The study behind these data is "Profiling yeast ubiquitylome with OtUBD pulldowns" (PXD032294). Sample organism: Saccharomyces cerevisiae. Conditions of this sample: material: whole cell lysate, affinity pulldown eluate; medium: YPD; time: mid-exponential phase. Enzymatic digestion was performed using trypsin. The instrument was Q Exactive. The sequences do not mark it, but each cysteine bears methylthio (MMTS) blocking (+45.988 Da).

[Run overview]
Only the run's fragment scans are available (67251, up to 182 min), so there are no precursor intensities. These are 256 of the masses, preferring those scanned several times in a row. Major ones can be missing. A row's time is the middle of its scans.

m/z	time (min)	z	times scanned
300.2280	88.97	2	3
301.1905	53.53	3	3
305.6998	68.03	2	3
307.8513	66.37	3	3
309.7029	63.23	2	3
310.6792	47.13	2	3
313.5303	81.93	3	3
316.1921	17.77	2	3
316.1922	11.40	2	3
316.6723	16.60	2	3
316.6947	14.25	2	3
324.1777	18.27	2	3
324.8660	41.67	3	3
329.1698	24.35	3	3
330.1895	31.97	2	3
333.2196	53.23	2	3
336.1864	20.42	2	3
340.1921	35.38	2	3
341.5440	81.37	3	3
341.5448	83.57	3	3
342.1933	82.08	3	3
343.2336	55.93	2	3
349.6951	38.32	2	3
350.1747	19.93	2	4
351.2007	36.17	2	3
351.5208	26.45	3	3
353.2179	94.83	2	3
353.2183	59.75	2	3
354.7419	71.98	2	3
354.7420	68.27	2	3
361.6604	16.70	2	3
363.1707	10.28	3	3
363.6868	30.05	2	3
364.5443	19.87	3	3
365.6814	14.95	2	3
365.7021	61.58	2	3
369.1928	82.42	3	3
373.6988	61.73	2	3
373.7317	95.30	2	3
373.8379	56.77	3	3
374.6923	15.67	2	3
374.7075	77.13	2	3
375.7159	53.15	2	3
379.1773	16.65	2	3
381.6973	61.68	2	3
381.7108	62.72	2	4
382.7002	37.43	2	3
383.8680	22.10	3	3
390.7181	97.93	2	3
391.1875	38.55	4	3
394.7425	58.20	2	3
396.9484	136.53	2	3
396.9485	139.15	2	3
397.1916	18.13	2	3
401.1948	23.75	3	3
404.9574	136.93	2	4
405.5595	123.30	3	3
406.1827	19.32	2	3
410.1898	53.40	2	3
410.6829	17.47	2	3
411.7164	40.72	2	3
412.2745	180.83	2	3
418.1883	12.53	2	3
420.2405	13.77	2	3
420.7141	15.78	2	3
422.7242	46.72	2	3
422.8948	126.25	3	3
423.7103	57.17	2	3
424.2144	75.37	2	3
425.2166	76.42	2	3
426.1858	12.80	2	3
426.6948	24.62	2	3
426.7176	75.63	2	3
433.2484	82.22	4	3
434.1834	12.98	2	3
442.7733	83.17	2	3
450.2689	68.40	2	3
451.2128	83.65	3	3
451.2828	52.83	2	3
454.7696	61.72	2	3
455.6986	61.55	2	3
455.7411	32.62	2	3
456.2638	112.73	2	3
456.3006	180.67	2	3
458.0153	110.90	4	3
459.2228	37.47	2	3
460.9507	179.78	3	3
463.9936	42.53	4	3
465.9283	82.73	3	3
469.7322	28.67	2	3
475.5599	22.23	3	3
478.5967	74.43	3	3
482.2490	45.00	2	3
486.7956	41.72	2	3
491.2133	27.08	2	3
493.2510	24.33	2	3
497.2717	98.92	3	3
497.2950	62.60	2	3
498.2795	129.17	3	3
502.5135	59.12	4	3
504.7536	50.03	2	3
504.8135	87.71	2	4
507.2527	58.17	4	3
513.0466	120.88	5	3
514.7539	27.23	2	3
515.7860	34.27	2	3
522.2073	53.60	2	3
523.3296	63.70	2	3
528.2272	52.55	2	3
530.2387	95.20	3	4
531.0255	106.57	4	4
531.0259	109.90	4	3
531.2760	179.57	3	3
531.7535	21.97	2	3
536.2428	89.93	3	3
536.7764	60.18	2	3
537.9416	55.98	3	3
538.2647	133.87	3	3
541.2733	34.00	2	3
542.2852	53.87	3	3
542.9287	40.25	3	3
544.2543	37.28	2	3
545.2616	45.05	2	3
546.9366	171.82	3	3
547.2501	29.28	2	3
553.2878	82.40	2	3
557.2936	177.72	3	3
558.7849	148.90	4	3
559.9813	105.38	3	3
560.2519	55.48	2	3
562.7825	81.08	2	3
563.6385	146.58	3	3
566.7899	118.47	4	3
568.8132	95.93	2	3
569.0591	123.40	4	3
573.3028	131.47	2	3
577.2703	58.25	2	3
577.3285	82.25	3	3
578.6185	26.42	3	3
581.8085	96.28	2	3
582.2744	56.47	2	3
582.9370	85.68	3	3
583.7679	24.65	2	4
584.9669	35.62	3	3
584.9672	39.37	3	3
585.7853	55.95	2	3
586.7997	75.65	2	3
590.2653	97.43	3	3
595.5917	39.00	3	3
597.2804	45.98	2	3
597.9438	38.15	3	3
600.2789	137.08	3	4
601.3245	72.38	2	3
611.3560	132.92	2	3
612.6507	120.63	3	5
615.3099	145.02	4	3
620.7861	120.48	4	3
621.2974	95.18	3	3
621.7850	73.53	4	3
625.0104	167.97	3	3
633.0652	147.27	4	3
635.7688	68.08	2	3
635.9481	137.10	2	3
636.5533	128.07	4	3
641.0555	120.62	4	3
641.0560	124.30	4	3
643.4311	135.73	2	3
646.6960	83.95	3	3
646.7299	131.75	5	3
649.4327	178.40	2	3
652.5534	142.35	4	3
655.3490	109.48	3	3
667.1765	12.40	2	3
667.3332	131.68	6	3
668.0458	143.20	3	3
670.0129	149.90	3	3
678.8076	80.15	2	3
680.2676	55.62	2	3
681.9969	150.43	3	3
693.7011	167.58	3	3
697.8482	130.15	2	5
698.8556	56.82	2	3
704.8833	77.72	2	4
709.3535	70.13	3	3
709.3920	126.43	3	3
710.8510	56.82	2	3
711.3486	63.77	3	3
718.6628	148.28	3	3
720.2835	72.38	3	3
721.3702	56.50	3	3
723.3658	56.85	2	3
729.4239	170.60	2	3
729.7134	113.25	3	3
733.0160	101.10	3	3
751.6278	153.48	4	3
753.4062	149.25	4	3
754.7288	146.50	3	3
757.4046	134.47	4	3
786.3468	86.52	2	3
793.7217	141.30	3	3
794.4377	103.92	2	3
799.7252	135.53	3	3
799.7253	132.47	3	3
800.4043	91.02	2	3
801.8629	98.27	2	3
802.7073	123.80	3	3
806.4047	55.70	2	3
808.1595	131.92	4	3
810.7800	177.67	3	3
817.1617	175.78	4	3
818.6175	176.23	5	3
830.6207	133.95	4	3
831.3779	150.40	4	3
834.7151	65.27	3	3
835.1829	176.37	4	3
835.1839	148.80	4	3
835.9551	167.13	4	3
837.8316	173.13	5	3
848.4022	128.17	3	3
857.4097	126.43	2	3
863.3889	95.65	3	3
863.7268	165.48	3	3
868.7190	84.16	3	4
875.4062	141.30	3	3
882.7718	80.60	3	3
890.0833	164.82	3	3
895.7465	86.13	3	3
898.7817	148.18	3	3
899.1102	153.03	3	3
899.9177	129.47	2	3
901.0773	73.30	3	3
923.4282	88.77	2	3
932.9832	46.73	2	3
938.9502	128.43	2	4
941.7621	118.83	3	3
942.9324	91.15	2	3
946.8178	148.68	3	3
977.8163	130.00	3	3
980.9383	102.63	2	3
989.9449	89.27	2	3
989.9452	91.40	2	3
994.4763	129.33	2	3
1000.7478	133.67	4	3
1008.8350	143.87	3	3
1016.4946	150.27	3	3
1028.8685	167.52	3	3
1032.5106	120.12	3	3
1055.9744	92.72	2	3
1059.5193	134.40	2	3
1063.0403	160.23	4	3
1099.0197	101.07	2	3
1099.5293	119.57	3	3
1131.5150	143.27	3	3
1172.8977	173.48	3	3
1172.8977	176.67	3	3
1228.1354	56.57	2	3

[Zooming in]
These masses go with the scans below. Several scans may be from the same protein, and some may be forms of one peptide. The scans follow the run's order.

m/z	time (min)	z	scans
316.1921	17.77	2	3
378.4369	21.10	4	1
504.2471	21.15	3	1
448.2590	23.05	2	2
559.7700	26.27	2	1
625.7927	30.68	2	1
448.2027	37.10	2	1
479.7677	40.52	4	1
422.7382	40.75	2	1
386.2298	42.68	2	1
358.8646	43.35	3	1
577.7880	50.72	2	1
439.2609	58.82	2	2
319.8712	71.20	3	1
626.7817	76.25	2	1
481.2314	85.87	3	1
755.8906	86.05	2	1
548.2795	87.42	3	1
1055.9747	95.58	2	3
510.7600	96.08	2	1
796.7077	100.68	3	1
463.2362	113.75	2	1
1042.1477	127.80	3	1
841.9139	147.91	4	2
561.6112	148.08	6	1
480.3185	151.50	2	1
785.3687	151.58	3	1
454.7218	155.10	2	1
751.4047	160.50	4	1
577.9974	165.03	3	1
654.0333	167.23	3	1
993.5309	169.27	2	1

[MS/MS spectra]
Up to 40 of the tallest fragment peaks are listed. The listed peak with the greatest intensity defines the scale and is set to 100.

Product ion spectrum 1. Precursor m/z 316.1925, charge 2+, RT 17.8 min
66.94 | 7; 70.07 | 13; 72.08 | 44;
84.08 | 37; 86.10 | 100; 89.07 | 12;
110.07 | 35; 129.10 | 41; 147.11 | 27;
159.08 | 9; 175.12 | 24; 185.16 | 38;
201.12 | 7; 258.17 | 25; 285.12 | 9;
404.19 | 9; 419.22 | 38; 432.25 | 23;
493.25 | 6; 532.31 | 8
What each peak is: no ion series assigned
Peptide call: none found

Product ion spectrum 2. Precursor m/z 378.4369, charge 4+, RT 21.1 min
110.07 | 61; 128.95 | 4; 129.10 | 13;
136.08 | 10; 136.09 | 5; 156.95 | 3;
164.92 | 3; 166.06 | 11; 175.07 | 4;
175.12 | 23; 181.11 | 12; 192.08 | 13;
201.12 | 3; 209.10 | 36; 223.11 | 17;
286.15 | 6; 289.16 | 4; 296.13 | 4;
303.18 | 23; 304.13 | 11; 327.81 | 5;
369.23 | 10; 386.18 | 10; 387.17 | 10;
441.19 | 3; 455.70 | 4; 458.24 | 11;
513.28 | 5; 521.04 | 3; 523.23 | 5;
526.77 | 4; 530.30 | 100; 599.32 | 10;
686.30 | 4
What each peak is: 175.12 -> y1 | 303.18 -> y2 | 530.30 -> y5 | 458.24 -> y8++ | 526.77 -> y9++ | 209.10 -> b2 | 296.13 -> b3 | 327.81 -> b8+++ | 286.15 -> y2-NH3 | 513.28 -> y5-NH3 | 441.19 -> b4-H2O | 181.11 -> a2 | 386.18 -> internal NRN[+0.9840] | 523.23 -> internal HNRN[+0.9840] | 110.07 -> immonium H | 136.08 -> immonium Y
Peptide call: AHSYHNRN[+0.9840]GGLQR [0.95]; else AHSYHN[+0.9840]RNGGLQR [0.05]

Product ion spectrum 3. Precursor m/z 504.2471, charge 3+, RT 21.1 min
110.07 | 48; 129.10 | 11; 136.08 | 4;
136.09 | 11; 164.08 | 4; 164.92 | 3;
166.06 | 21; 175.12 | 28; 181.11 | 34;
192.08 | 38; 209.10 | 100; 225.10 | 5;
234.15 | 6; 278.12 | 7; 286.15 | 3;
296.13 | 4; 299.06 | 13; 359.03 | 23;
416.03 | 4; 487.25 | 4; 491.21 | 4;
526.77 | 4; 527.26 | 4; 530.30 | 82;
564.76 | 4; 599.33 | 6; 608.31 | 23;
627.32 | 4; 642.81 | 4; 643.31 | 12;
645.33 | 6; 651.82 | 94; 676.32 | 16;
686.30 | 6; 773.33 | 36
Same neutral mass as scan 2, in a different charge state and at about the same time. The peaks in common include that scan's b2, b3, y1, y5 and y9++.
What each peak is: 175.12 -> y1 | 530.30 -> y5 | 645.33 -> y6 | 526.77 -> y9++ | 608.31 -> y10++ | 651.82 -> y11++ | 209.10 -> b2 | 296.13 -> b3 | 491.21 -> b8++ | 286.15 -> y2-NH3 | 642.81 -> y11-H2O++ | 643.31 -> y11-NH3++ | 278.12 -> b3-H2O | 181.11 -> a2 | 225.10 -> internal HS | 110.07 -> immonium H | 136.08 -> immonium Y
Peptide call: AHSYHNRN[+0.9840]GGLQR [0.99]

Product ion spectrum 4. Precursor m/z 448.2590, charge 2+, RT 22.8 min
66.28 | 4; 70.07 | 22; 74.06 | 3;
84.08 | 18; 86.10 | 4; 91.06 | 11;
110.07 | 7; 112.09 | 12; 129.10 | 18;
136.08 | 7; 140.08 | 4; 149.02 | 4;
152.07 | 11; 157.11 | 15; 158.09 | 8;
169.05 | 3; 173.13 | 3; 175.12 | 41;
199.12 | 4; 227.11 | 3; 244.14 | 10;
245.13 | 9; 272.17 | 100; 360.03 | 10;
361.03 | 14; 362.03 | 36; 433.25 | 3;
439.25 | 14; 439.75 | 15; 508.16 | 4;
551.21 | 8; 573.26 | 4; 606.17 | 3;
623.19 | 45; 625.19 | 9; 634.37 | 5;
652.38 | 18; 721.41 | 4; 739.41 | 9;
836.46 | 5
What each peak is: 175.12 -> y1 | 652.38 -> y6 | 739.41 -> y7 | 244.14 -> b2 | 634.37 -> b6 | 721.41 -> b7 | 157.11 -> y1-H2O | 158.09 -> y1-NH3 | 245.13 -> y2-NH3 | 227.11 -> b2-NH3 | 439.25 -> precursor-H2O++ | 439.75 -> precursor-NH3++ | 70.07 -> immonium P | 112.09 -> immonium R-NH3
Peptide call: RSPPPVSR [0.99]

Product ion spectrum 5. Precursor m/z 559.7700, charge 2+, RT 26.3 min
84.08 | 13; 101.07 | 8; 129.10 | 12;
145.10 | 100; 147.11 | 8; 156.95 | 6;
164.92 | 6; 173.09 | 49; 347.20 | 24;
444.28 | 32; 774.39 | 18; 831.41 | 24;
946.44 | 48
What each peak is: 147.11 -> y1 | 444.28 -> y4 | 774.39 -> y7 | 831.41 -> y8 | 946.44 -> y9 | 173.09 -> b2 | 129.10 -> y1-H2O | 145.10 -> a2 | 84.08 -> immonium K-NH3
Peptide call: TADGN[+0.9840]NTPVTK [0.55]; else TADGNN[+0.9840]TPVTK [0.40]

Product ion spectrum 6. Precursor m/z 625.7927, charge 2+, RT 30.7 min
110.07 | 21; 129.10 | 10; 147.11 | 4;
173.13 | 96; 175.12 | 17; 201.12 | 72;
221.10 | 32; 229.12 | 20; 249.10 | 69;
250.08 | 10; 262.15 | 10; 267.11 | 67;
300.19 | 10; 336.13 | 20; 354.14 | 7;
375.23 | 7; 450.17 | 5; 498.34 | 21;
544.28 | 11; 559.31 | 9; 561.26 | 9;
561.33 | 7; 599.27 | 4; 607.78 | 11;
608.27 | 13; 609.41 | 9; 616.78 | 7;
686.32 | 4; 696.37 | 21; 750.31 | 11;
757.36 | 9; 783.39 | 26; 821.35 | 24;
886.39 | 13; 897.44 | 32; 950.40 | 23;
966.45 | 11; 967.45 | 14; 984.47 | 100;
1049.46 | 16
What each peak is: 175.12 -> y1 | 262.15 -> y2 | 375.23 -> y3 | 696.37 -> y6 | 783.39 -> y7 | 897.44 -> y8 | 984.47 -> y9 | 561.26 -> y10++ | 267.11 -> b2 | 354.14 -> b3 | 966.45 -> y9-H2O | 967.45 -> y9-NH3 | 249.10 -> b2-H2O | 336.13 -> b3-H2O | 450.17 -> b4-H2O | 616.78 -> precursor-H2O++ | 173.13 -> internal IS-CO | 201.12 -> internal IS | 110.07 -> immonium H
Peptide call: EHSNSGTYISR [0.99]

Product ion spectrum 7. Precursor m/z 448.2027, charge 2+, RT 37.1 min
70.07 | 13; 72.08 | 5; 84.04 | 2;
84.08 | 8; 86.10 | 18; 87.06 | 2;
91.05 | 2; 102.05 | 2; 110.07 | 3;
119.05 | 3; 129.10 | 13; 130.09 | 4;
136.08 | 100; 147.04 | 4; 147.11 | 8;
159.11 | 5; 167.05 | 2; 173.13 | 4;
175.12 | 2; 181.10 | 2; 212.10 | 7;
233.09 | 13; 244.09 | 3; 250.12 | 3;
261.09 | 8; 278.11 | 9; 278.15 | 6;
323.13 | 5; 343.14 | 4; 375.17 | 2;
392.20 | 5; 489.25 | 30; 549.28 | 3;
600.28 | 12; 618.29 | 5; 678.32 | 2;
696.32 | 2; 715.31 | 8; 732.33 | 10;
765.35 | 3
What each peak is: 147.11 -> y1 | 278.15 -> y2 | 392.20 -> y3 | 489.25 -> y4 | 618.29 -> y5 | 732.33 -> y6 | 278.11 -> b2 | 129.10 -> y1-H2O | 130.09 -> y1-NH3 | 375.17 -> y3-NH3 | 600.28 -> y5-H2O | 715.31 -> y6-NH3 | 261.09 -> b2-NH3 | 250.12 -> a2 | 212.10 -> internal PN | 244.09 -> internal NE | 343.14 -> internal PNM | 70.07 -> immonium P | 84.04 -> immonium E-H2O | 84.08 -> immonium K-NH3 | 87.06 -> immonium N | 102.05 -> immonium E | 136.08 -> immonium Y
Peptide call: YNEPNMK [0.99]

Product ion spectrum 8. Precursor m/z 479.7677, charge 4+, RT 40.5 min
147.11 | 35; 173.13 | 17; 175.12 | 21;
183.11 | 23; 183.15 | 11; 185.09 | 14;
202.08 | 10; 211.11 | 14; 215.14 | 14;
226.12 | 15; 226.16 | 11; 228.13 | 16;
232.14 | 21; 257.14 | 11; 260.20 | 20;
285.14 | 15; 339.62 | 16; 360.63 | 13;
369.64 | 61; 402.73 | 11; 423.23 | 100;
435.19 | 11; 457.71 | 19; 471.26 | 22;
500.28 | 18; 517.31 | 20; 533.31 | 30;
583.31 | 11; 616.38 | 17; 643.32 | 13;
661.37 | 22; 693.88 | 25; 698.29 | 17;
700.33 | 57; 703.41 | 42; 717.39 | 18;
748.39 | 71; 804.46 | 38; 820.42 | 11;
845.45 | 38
What each peak is: 147.11 -> y1 | 517.31 -> y4 | 616.38 -> y5 | 703.41 -> y6 | 804.46 -> y7 | 402.73 -> y7++ | 693.88 -> y12++ | 228.13 -> b2 | 500.28 -> y4-NH3 | 211.11 -> b2-NH3 | 257.14 -> b5-NH3++ | 583.31 -> internal PKDEL
Peptide call: LNSSKPKDELTSVQNKK [0.90]

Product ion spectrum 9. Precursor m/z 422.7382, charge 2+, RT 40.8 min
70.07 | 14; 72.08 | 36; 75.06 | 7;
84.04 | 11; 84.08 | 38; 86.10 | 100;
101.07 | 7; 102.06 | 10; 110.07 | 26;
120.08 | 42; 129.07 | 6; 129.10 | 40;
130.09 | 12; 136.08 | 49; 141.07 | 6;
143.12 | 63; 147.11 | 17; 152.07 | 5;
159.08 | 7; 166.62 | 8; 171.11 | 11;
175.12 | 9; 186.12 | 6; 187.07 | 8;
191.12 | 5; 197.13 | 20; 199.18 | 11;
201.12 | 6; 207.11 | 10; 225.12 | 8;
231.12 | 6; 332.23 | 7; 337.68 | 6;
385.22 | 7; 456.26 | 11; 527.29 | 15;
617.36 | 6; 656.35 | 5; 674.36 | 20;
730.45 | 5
What each peak is: 147.11 -> y1 | 385.22 -> y3 | 456.26 -> y4 | 527.29 -> y5 | 674.36 -> y6 | 337.68 -> y6++ | 171.11 -> b2 | 129.10 -> y1-H2O | 130.09 -> y1-NH3 | 656.35 -> y6-H2O | 143.12 -> a2 | 84.08 -> immonium K-NH3 | 86.10 -> immonium L/I | 110.07 -> immonium H | 120.08 -> immonium F
Peptide call: GIFAAHTK [0.99]

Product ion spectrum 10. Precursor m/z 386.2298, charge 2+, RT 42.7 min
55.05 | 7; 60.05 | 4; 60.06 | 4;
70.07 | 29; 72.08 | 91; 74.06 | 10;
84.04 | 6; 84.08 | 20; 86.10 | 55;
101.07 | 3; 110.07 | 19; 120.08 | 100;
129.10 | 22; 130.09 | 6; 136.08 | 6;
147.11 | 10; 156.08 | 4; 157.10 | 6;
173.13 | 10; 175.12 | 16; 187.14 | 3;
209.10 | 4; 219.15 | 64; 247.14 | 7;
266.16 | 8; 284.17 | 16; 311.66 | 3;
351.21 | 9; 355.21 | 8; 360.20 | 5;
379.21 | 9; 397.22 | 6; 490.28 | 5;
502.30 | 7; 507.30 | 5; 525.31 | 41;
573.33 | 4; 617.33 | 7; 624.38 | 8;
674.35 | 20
What each peak is: 147.11 -> y1 | 284.17 -> y2 | 355.21 -> y3 | 525.31 -> y5 | 624.38 -> y6 | 247.14 -> b2 | 129.10 -> y1-H2O | 130.09 -> y1-NH3 | 266.16 -> y2-H2O | 219.15 -> a2 | 157.10 -> internal VG | 209.10 -> internal AH | 379.21 -> internal GLAH | 72.08 -> immonium V | 84.08 -> immonium K-NH3 | 86.10 -> immonium L/I | 110.07 -> immonium H | 120.08 -> immonium F
Peptide call: FVGLAHK [0.99]

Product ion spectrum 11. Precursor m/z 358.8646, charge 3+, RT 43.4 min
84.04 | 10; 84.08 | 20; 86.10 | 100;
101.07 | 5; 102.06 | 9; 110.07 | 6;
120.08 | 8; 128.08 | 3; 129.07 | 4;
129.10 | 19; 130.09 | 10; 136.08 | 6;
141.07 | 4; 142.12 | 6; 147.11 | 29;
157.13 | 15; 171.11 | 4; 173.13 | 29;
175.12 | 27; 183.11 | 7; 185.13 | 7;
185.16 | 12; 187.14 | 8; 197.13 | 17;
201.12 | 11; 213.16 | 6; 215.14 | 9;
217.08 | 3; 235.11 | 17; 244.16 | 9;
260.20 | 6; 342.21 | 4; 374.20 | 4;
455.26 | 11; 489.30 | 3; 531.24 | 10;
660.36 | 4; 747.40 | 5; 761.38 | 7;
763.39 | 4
What each peak is: 147.11 -> y1 | 129.10 -> y1-H2O | 130.09 -> y1-NH3 | 455.26 -> internal IINN | 84.04 -> immonium E-H2O | 84.08 -> immonium K-NH3 | 86.10 -> immonium L/I | 102.06 -> immonium E
Peptide call: KSEEIINNK [0.60]

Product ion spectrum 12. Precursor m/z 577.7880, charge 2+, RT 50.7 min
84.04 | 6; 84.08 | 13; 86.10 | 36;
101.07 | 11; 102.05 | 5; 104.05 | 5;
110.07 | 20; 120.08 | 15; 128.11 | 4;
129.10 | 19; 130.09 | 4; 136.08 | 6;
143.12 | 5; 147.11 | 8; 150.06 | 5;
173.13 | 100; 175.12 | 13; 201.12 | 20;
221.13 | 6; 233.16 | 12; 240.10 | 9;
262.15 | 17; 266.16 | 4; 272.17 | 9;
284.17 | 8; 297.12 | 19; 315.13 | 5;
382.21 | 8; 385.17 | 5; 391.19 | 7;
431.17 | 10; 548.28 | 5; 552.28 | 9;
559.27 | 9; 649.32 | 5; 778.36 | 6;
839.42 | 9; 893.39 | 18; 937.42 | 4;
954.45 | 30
What each peak is: 147.11 -> y1 | 552.28 -> y4 | 839.42 -> y7 | 954.45 -> y8 | 201.12 -> b2 | 129.10 -> y1-H2O | 130.09 -> y1-NH3 | 937.42 -> y8-NH3 | 385.17 -> b4-H2O | 173.13 -> a2 | 84.04 -> immonium Q-NH3 | 84.08 -> immonium K-NH3 | 86.10 -> immonium L/I | 101.07 -> immonium Q | 136.08 -> immonium Y
Peptide call: TVDSSINQYK [0.85]

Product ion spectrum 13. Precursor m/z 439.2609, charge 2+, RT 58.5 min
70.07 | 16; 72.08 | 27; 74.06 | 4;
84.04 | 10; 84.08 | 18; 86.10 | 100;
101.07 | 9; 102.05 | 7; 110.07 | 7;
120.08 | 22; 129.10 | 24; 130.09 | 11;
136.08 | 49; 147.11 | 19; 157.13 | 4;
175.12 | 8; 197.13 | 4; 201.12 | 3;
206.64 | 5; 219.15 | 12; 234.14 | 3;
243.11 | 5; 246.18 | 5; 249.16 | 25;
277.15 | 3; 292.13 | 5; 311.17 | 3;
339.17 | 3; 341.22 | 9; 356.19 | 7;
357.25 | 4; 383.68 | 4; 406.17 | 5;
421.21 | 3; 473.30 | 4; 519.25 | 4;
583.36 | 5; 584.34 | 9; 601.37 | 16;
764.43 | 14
What each peak is: 147.11 -> y1 | 246.18 -> y2 | 473.30 -> y4 | 601.37 -> y5 | 764.43 -> y6 | 277.15 -> b2 | 519.25 -> b4 | 129.10 -> y1-H2O | 130.09 -> y1-NH3 | 584.34 -> y5-NH3 | 249.16 -> a2 | 243.11 -> internal QN | 292.13 -> internal YQ | 356.19 -> internal QNI | 406.17 -> internal YQN | 72.08 -> immonium V | 84.04 -> immonium Q-NH3 | 84.08 -> immonium K-NH3 | 86.10 -> immonium L/I | 101.07 -> immonium Q | 136.08 -> immonium Y
Peptide call: LYQNIVK [0.99]

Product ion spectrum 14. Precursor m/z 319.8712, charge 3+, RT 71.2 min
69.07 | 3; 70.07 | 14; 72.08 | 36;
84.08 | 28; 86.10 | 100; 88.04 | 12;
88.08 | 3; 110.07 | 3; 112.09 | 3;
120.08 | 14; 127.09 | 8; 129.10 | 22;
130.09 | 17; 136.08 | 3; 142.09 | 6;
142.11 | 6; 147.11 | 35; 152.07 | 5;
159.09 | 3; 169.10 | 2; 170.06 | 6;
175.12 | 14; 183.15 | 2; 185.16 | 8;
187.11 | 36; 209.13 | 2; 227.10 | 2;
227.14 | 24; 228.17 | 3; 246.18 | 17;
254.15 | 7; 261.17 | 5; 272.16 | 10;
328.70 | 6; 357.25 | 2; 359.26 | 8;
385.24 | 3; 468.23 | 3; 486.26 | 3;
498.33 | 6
What each peak is: 147.11 -> y1 | 246.18 -> y2 | 359.26 -> y3 | 486.26 -> b4 | 129.10 -> y1-H2O | 130.09 -> y1-NH3 | 228.17 -> y2-H2O | 72.08 -> immonium V | 84.08 -> immonium K-NH3 | 86.10 -> immonium L/I | 88.04 -> immonium D
Peptide call: KLDELLVK [0.95]

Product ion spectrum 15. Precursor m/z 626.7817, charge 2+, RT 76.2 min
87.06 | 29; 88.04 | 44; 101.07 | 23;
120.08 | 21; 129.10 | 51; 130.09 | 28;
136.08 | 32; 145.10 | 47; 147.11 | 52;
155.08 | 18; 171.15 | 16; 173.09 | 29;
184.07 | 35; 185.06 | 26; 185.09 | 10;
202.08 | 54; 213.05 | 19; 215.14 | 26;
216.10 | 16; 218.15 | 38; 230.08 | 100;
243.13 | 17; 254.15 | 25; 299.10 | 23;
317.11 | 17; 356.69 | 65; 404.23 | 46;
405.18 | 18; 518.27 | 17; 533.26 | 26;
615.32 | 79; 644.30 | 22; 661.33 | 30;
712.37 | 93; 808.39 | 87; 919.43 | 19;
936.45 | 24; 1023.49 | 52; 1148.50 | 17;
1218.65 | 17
What each peak is: 147.11 -> y1 | 218.15 -> y2 | 404.23 -> y3 | 533.26 -> y4 | 661.33 -> y5 | 808.39 -> y6 | 936.45 -> y7 | 1023.49 -> y8 | 230.08 -> b2 | 317.11 -> b3 | 129.10 -> y1-H2O | 130.09 -> y1-NH3 | 644.30 -> y5-NH3 | 919.43 -> y7-NH3 | 213.05 -> b2-NH3 | 299.10 -> b3-H2O | 87.06 -> a1 | 202.08 -> a2 | 216.10 -> internal SQ | 405.18 -> internal FQE | 88.04 -> immonium D | 101.07 -> immonium Q | 120.08 -> immonium F
Peptide call: NDSQFQEWAK [0.99]

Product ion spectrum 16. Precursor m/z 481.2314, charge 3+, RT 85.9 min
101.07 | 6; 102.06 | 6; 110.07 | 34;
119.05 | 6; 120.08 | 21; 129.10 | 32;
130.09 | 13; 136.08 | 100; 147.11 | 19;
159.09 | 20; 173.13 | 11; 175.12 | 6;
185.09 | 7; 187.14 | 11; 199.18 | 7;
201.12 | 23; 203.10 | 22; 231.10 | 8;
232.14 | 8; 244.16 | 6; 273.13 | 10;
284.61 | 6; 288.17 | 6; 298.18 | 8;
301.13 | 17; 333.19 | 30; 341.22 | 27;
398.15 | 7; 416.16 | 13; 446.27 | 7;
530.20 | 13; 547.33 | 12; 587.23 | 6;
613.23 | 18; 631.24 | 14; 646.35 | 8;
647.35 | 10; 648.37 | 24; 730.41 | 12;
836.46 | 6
What each peak is: 147.11 -> y1 | 333.19 -> y2 | 446.27 -> y3 | 547.33 -> y4 | 648.37 -> y5 | 301.13 -> b2 | 416.16 -> b3 | 530.20 -> b4 | 631.24 -> b5 | 129.10 -> y1-H2O | 130.09 -> y1-NH3 | 398.15 -> b3-H2O | 613.23 -> b5-H2O | 273.13 -> a2 | 185.09 -> internal TT-H2O | 203.10 -> internal TT | 110.07 -> immonium H | 136.08 -> immonium Y | 159.09 -> immonium W
Peptide call: HYDNTYTTIWK [0.99]

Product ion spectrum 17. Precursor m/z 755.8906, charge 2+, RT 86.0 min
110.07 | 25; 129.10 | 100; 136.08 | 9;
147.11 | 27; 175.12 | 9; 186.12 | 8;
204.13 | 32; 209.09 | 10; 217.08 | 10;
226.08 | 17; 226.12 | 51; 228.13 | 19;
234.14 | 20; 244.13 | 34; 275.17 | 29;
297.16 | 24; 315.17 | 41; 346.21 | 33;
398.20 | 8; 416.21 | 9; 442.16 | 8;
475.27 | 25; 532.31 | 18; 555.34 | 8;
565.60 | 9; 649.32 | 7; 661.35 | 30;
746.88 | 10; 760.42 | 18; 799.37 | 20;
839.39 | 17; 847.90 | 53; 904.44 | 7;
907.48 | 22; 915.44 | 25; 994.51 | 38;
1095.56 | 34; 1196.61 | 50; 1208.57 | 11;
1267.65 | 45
What each peak is: 147.11 -> y1 | 204.13 -> y2 | 275.17 -> y3 | 346.21 -> y4 | 532.31 -> y6 | 661.35 -> y7 | 760.42 -> y8 | 994.51 -> y10 | 1095.56 -> y11 | 1196.61 -> y12 | 1267.65 -> y13 | 244.13 -> b2 | 315.17 -> b3 | 416.21 -> b4 | 129.10 -> y1-H2O | 186.12 -> y2-H2O | 226.12 -> b2-H2O | 297.16 -> b3-H2O | 398.20 -> b4-H2O | 746.88 -> precursor-H2O++ | 217.08 -> internal ES
Peptide call: DKATTSFVESVAAGK [0.99]

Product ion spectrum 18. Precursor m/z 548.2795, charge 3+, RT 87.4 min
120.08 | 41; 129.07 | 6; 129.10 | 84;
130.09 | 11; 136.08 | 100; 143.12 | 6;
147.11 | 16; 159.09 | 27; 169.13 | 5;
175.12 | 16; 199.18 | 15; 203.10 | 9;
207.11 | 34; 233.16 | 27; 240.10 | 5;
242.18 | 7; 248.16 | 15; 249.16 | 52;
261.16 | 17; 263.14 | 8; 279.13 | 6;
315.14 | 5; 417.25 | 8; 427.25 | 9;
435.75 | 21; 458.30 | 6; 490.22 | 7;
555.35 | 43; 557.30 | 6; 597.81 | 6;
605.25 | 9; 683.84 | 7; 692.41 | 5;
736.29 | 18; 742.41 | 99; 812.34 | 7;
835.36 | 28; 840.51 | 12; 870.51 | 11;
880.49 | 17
What each peak is: 147.11 -> y1 | 248.16 -> y2 | 458.30 -> y4 | 555.35 -> y5 | 692.41 -> y6 | 880.49 -> y8 | 597.81 -> y10++ | 683.84 -> y12++ | 129.10 -> y1-H2O | 130.09 -> y1-NH3 | 249.16 -> a2 | 136.08 -> immonium Y | 159.09 -> immonium W
Peptide call: YLGDWQSTHPPITK [0.99]

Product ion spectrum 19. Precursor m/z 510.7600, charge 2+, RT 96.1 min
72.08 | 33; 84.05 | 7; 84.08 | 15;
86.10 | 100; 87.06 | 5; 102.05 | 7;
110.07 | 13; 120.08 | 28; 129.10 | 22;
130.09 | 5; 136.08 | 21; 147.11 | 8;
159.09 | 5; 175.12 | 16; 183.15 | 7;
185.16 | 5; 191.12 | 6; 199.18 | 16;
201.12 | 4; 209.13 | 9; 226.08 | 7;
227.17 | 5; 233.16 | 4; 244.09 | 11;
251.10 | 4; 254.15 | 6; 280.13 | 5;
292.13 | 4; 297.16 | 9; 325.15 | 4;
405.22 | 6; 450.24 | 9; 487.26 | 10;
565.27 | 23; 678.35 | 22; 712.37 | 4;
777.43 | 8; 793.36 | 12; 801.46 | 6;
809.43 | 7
What each peak is: 175.12 -> y1 | 450.24 -> y3 | 565.27 -> y4 | 678.35 -> y5 | 777.43 -> y6 | 244.09 -> b2 | 226.08 -> b2-H2O | 325.15 -> b3-H2O | 102.05 -> a1 | 72.08 -> immonium V | 84.05 -> immonium E-H2O | 86.10 -> immonium L/I | 87.06 -> immonium N | 120.08 -> immonium F
Peptide call: ENVLDQFR [0.99]

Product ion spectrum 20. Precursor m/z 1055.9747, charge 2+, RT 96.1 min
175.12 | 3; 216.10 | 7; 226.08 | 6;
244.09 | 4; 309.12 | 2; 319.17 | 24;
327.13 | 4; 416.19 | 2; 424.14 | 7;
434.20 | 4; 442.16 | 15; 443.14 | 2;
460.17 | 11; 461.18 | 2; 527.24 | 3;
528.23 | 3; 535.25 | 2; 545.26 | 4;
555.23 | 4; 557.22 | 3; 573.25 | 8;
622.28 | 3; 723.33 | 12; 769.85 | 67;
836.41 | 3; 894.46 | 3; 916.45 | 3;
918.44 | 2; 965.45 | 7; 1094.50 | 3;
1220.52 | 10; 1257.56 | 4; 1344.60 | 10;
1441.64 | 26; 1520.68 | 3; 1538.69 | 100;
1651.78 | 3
What each peak is: 175.12 -> y1 | 319.17 -> y3 | 434.20 -> y4 | 535.25 -> y5 | 622.28 -> y6 | 723.33 -> y7 | 836.41 -> y8 | 965.45 -> y9 | 1094.50 -> y10 | 1257.56 -> y11 | 1344.60 -> y12 | 1441.64 -> y13 | 1538.69 -> y14 | 769.85 -> y14++ | 1651.78 -> y15 | 244.09 -> b2 | 460.17 -> b4 | 573.25 -> b5 | 416.19 -> y4-H2O | 1520.68 -> y14-H2O | 226.08 -> b2-H2O | 327.13 -> b3-H2O | 442.16 -> b4-H2O | 443.14 -> b4-NH3 | 555.23 -> b5-H2O | 216.10 -> a2 | 545.26 -> a5
Peptide call: ENTDLPPSYEEITSTN[+0.9840]GSR [0.99]

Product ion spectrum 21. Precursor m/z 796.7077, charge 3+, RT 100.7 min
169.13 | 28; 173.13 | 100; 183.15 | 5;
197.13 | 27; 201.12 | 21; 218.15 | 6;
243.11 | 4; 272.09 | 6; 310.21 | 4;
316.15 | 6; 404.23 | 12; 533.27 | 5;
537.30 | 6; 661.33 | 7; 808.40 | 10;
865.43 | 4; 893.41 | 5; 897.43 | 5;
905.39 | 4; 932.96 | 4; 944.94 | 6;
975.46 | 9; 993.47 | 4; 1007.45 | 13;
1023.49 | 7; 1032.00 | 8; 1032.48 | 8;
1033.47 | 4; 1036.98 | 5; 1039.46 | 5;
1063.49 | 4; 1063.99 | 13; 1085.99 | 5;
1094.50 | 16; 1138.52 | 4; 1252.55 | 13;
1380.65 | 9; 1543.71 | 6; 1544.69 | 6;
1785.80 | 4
Compared with scan 15, this peptide measures about 1135.55 Da heavier. The peaks in common include that scan's y2, y3, y4, y5, y6 and y8.
What each peak is: 218.15 -> y2 | 404.23 -> y3 | 533.27 -> y4 | 661.33 -> y5 | 808.40 -> y6 | 1023.49 -> y8 | 1138.52 -> y9 | 1252.55 -> y10 | 1380.65 -> y11 | 1543.71 -> y12 | 1785.80 -> y14 | 893.41 -> y14++ | 993.47 -> y16++ | 1036.98 -> y17++ | 1094.50 -> y18++ | 201.12 -> b2 | 316.15 -> b3 | 1085.99 -> b18++ | 173.13 -> a2 | 243.11 -> internal NQ
Peptide call: TVDSSINQYKNDSQFQEWAK [0.99]

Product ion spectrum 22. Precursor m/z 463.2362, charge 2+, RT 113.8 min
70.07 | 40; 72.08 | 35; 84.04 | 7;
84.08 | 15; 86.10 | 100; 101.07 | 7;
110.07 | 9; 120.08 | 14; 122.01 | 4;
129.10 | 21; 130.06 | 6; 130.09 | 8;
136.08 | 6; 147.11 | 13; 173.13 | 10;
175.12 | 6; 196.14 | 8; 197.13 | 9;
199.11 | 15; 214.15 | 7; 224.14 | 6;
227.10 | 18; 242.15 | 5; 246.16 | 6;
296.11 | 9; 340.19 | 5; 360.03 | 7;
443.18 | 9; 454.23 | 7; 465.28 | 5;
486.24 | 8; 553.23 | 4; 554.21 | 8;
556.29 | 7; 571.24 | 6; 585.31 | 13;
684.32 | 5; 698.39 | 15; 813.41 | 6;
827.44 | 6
What each peak is: 147.11 -> y1 | 296.11 -> y2 | 443.18 -> y3 | 571.24 -> y4 | 684.32 -> y5 | 242.15 -> b2 | 129.10 -> y1-H2O | 130.09 -> y1-NH3 | 553.23 -> y4-H2O | 554.21 -> y4-NH3 | 224.14 -> b2-H2O | 465.28 -> b4-H2O | 101.07 -> a1 | 214.15 -> a2 | 454.23 -> precursor-H2O++ | 84.04 -> immonium Q-NH3 | 84.08 -> immonium K-NH3 | 86.10 -> immonium L/I | 120.08 -> immonium F
Peptide call: QLIQFCK [0.99]

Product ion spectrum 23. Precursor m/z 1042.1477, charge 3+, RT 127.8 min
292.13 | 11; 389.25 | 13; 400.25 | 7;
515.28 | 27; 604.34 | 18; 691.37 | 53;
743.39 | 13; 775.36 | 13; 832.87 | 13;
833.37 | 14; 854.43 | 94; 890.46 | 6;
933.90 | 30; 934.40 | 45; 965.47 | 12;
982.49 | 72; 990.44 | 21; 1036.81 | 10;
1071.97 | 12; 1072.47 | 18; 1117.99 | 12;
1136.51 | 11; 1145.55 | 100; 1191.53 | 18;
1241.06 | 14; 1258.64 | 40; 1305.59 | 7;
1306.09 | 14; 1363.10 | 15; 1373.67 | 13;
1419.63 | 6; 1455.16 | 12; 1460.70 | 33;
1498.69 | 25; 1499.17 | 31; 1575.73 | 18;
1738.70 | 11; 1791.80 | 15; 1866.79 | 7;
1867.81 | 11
What each peak is: 389.25 -> y3 | 604.34 -> y5 | 691.37 -> y6 | 854.43 -> y7 | 982.49 -> y8 | 1145.55 -> y9 | 1258.64 -> y10 | 1373.67 -> y11 | 1460.70 -> y12 | 1575.73 -> y13 | 1791.80 -> y15 | 1117.99 -> y19++ | 1191.53 -> y20++ | 1241.06 -> y21++ | 1363.10 -> y23++ | 1419.63 -> y24++ | 1455.16 -> y25++ | 400.25 -> b4 | 515.28 -> b5 | 743.39 -> b7 | 890.46 -> b8 | 775.36 -> b14++ | 832.87 -> b15++ | 1866.79 -> b17 | 933.90 -> b17++ | 990.44 -> b18++ | 1071.97 -> b19++ | 965.47 -> y8-NH3 | 292.13 -> internal YQ | 833.37 -> b15++ isotope | 934.40 -> b17++ isotope | 1072.47 -> b19++ isotope | 1867.81 -> b17 isotope
Peptide call: KSALDEVFGRDDTDDSDIYQYSSQTLR [0.99]

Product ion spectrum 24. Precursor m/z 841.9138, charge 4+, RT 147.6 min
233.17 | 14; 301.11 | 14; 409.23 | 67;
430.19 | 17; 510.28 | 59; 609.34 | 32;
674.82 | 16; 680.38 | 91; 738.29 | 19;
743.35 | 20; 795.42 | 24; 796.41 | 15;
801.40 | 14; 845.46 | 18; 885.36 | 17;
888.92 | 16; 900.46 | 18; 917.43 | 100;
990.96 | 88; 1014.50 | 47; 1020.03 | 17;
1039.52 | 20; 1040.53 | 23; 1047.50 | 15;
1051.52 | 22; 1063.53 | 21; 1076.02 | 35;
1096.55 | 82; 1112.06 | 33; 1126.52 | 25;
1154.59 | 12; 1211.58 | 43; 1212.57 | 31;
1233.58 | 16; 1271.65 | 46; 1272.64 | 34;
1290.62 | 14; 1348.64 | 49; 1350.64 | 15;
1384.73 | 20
What each peak is: 409.23 -> y3 | 510.28 -> y4 | 609.34 -> y5 | 680.38 -> y6 | 795.42 -> y7 | 1039.52 -> y9 | 1096.55 -> y10 | 1211.58 -> y11 | 1348.64 -> y12 | 674.82 -> y12++ | 743.35 -> y13++ | 888.92 -> y16++ | 917.43 -> y17++ | 990.96 -> y18++ | 1047.50 -> y19++ | 1076.02 -> y20++ | 1126.52 -> y21++ | 1233.58 -> y23++ | 430.19 -> b4 | 1014.50 -> b9 | 1271.65 -> b12 | 1384.73 -> b13 | 1040.53 -> y9 isotope
Peptide call: NVDTIDKLDVTGLFGGSFHHDGPFDAVTPHR [0.99]

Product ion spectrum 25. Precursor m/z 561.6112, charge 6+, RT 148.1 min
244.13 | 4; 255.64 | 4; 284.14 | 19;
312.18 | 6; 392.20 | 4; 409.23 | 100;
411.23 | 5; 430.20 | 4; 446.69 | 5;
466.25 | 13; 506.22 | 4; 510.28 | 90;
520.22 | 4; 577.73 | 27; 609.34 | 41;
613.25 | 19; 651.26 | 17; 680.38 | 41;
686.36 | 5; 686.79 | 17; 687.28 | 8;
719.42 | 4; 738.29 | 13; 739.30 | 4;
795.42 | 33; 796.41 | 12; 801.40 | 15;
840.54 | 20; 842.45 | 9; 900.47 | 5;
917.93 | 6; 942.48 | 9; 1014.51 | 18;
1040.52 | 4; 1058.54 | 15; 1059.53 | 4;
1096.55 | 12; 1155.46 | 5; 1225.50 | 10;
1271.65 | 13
The same neutral mass as scan 24, at another charge and at about the same time. The peaks in common include that scan's b4, b9, b12, y3, y4, y5, y6 and y10.
What each peak is: 312.18 -> y2 | 409.23 -> y3 | 510.28 -> y4 | 255.64 -> y4++ | 609.34 -> y5 | 680.38 -> y6 | 942.48 -> y8 | 1096.55 -> y10 | 430.20 -> b4 | 1014.51 -> b9 | 1271.65 -> b12 | 392.20 -> y3-NH3 | 244.13 -> internal DK
Peptide call: NVDTIDKLDVTGLFGGSFHHDGPFDAVTPHR [0.90]

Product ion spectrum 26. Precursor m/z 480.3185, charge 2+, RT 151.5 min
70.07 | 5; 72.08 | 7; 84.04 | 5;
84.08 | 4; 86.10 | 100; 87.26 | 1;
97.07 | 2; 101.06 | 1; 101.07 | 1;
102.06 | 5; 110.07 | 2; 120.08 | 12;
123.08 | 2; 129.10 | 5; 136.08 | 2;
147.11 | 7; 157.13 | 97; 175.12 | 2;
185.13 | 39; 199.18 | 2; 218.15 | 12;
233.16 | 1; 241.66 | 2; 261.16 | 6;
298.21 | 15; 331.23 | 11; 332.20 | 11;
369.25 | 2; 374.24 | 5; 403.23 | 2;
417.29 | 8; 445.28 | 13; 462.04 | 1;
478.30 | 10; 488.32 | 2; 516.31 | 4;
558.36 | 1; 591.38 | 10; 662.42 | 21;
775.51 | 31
What each peak is: 147.11 -> y1 | 218.15 -> y2 | 331.23 -> y3 | 478.30 -> y4 | 591.38 -> y5 | 662.42 -> y6 | 775.51 -> y7 | 185.13 -> b2 | 298.21 -> b3 | 369.25 -> b4 | 129.10 -> y1-H2O | 157.13 -> a2 | 233.16 -> internal LF-CO | 261.16 -> internal LF | 332.20 -> internal ALF | 374.24 -> internal LFL | 445.28 -> internal LALF | 84.08 -> immonium K-NH3 | 86.10 -> immonium L/I | 120.08 -> immonium F
Peptide call: AILALFLAK [0.99]

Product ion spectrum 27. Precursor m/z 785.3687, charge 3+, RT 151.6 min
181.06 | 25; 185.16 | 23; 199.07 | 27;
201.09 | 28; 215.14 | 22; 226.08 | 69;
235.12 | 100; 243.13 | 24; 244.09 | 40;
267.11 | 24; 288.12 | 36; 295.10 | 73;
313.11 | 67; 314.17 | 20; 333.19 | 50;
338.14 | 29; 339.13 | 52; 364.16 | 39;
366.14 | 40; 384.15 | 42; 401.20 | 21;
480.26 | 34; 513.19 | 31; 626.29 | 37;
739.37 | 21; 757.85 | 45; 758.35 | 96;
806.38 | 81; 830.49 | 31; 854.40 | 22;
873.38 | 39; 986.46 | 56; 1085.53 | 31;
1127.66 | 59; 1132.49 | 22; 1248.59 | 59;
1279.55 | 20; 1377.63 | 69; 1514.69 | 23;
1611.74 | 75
What each peak is: 333.19 -> y2 | 480.26 -> y3 | 758.35 -> y5 | 873.38 -> y6 | 986.46 -> y7 | 1085.53 -> y8 | 1248.59 -> y9 | 1377.63 -> y10 | 1514.69 -> y11 | 757.85 -> y11++ | 1611.74 -> y12 | 806.38 -> y12++ | 244.09 -> b2 | 226.08 -> b2-H2O | 313.11 -> b3-H2O | 384.15 -> b4-H2O | 513.19 -> b5-H2O | 201.09 -> internal AE | 215.14 -> internal EI-CO | 235.12 -> internal PH | 243.13 -> internal EI | 267.11 -> internal HE | 288.12 -> internal SAE | 314.17 -> internal AEI | 364.16 -> internal PHE | 401.20 -> internal SAEI | 626.29 -> internal PHEYV | 739.37 -> internal PHEYVL
Peptide call: ENSAEIVPHEYVLDYDFWK [0.99]

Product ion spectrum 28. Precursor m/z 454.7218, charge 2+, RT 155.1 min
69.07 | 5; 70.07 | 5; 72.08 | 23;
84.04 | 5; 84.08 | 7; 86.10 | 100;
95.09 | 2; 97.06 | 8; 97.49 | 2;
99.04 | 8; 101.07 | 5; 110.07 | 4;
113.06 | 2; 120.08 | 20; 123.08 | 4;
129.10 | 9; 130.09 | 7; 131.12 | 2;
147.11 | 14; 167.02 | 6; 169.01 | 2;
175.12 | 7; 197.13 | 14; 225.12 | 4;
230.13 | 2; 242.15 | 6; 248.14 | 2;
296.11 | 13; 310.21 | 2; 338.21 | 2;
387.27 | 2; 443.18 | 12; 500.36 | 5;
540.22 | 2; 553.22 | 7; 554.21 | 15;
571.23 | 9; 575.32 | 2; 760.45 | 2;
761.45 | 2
Relative to scan 22, this peptide measures about 17.03 Da lighter. The peaks in common include that scan's y1, y2, y3 and y4. Moved by the same mass: scan 22's b2 to 225.12.
What each peak is: 147.11 -> y1 | 296.11 -> y2 | 443.18 -> y3 | 571.23 -> y4 | 225.12 -> b2 | 338.21 -> b3 | 129.10 -> y1-H2O | 130.09 -> y1-NH3 | 553.22 -> y4-H2O | 554.21 -> y4-NH3 | 84.04 -> a1 | 197.13 -> a2 | 310.21 -> a3 | 242.15 -> internal IQ | 84.08 -> immonium K-NH3 | 86.10 -> immonium L/I | 101.07 -> immonium Q | 120.08 -> immonium F
Peptide call: [-17.0265]-QLIQFCK [0.99]

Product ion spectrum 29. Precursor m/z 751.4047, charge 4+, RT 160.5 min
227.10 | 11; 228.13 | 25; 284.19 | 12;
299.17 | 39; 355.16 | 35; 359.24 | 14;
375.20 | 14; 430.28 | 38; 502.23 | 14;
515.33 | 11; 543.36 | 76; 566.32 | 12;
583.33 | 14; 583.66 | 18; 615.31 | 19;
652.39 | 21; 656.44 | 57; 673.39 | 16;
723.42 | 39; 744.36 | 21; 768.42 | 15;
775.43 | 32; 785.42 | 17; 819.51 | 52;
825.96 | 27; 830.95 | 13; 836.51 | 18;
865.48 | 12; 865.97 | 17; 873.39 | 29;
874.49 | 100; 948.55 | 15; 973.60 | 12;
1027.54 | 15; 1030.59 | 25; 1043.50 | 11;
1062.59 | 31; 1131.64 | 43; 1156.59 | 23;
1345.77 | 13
What each peak is: 515.33 -> y4 | 652.39 -> y5 | 723.42 -> y6 | 836.51 -> y7 | 1030.59 -> y9 | 1131.64 -> y10 | 566.32 -> y10++ | 1345.77 -> y12 | 673.39 -> y12++ | 775.43 -> y14++ | 825.96 -> y15++ | 874.49 -> y16++ | 583.33 -> y16+++ | 284.19 -> b3 | 785.42 -> b7 | 1027.54 -> b9 | 1156.59 -> b10 | 865.48 -> y16-H2O++ | 865.97 -> y16-NH3++ | 227.10 -> internal PE | 228.13 -> internal LN | 355.16 -> internal PEQ | 502.23 -> internal PEQF | 615.31 -> internal PEQFL | 744.36 -> internal PEQFLE | 583.66 -> y16+++ isotope
Peptide call: AVLPEQFLEEVPTGFTITGHIAHLNLR [0.99]

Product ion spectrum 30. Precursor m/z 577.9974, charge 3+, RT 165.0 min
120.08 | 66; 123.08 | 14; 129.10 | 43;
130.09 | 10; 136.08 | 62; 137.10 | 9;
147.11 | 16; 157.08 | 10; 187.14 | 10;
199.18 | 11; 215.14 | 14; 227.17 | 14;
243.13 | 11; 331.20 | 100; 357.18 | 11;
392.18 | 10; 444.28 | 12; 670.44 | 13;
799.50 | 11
What each peak is: 147.11 -> y1 | 331.20 -> y3 | 444.28 -> y4 | 670.44 -> y6 | 799.50 -> y7 | 392.18 -> b3 | 129.10 -> y1-H2O | 130.09 -> y1-NH3 | 187.14 -> internal LT-CO | 199.18 -> internal LI-CO | 215.14 -> internal LT | 227.17 -> internal LI | 243.13 -> internal EL | 136.08 -> immonium Y
Peptide call: LYDVVELTELIIPSK [0.90]

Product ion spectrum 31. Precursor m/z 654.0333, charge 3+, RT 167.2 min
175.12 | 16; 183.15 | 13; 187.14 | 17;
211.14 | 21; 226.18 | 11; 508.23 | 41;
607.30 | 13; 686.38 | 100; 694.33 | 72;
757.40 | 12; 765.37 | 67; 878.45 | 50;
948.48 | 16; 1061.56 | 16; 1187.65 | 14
What each peak is: 175.12 -> y1 | 686.38 -> y6 | 948.48 -> b8 | 1061.56 -> b9
Peptide call: DVFKEITDLLVPAELTR selected as M+1 [0.90]

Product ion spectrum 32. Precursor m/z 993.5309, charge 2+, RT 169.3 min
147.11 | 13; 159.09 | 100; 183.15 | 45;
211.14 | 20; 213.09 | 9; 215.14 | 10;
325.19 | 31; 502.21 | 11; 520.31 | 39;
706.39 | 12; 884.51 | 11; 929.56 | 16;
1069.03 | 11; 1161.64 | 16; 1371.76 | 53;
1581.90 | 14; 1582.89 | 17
What each peak is: 147.11 -> y1 | 520.31 -> y4 | 706.39 -> y5 | 1161.64 -> y9 | 1371.76 -> y11 | 1581.90 -> y13 | 884.51 -> y14++ | 502.21 -> b4 | 183.15 -> internal PL-CO | 211.14 -> internal PL | 325.19 -> internal PLN | 159.09 -> immonium W
Peptide call: SMWPLPLNVELWPYIK [0.99]

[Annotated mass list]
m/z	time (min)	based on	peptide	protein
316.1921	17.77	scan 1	unknown	-
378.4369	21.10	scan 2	AHSYHNRN[+0.9840]GGLQR (site uncertain)	PAL1
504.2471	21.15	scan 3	AHSYHNRN[+0.9840]GGLQR	PAL1
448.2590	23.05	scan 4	RSPPPVSR	PAL1
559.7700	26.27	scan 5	TADGN[+0.9840]NTPVTK (site uncertain)	TRM5
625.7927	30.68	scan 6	EHSNSGTYISR	PAL1
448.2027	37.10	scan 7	YNEPNMK	PAL1
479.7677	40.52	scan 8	LNSSKPKDELTSVQNKK	TRM5
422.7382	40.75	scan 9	GIFAAHTK	TRM5
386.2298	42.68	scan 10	FVGLAHK	SEY1
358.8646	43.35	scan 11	KSEEIINNK (uncertain)	NUP53, if the peptide is right
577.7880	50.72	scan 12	TVDSSINQYK	PAL1
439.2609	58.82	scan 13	LYQNIVK	PSP1
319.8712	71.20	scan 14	KLDELLVK	INO80
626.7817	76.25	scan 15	NDSQFQEWAK	PAL1
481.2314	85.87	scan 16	HYDNTYTTIWK	INO80
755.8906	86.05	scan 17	DKATTSFVESVAAGK	SEY1
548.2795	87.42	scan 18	YLGDWQSTHPPITK	MAS2
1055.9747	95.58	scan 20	ENTDLPPSYEEITSTN[+0.9840]GSR	PAL1
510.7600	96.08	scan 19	ENVLDQFR	SEY1
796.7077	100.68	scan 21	TVDSSINQYKNDSQFQEWAK	PAL1
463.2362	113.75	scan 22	QLIQFCK	COS2 (or a close relative)
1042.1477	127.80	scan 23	KSALDEVFGRDDTDDSDIYQYSSQTLR	PAL1
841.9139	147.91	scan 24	NVDTIDKLDVTGLFGGSFHHDGPFDAVTPHR	PAL1
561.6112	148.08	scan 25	NVDTIDKLDVTGLFGGSFHHDGPFDAVTPHR	PAL1
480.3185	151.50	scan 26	AILALFLAK	MCM2
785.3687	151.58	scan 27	ENSAEIVPHEYVLDYDFWK	TRM5
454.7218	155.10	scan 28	[-17.0265]-QLIQFCK	COS2 (or a close relative)
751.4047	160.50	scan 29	AVLPEQFLEEVPTGFTITGHIAHLNLR	TRM5
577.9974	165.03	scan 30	LYDVVELTELIIPSK	PSP1
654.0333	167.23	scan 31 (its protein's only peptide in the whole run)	DVFKEITDLLVPAELTR selected as M+1	ORC2 (rests on one peptide)
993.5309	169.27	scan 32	SMWPLPLNVELWPYIK	COS2

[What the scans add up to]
- Scans 2, 3, 4, 6, 7, 12, 15, 20, 21, 23, 24 and 25: 10 peptides of Protein PAL1 (PAL1, Q05518). These scans cover residues 23-42, 120-127, 159-177, 193-203, 234-264, 292-318, 376-388 and 471-477 of its 499 residues.
- Scans 5, 8, 9, 27 and 29: 5 peptides of tRNA (guanine(37)-N(1))-methyltransferase (TRM5, P38793). These scans cover residues 82-98, 101-111, 139-157, 164-190 and 413-420 of its 499 residues.
- Scans 10, 17 and 19: 3 peptides of Protein SEY1 (SEY1, Q99287). These scans cover residues 225-231, 401-415 and 654-661 of its 776 residues.
- Scans 13 and 30: 2 peptides of Protein PSP1 (PSP1, P50896). These scans cover residues 639-653 and 785-791 of its 841 residues.
- Scans 14 and 16: 2 peptides of Chromatin-remodeling ATPase INO80 (INO80, P53115). These scans cover residues 468-478 and 1303-1310 of its 1489 residues.
- Scans 22, 28 and 32: 2 peptides of Protein COS2 (COS2, P0CX12). These scans cover residues 102-108 and 352-367 of its 379 residues. 1 of the peptides could also come from a close relative.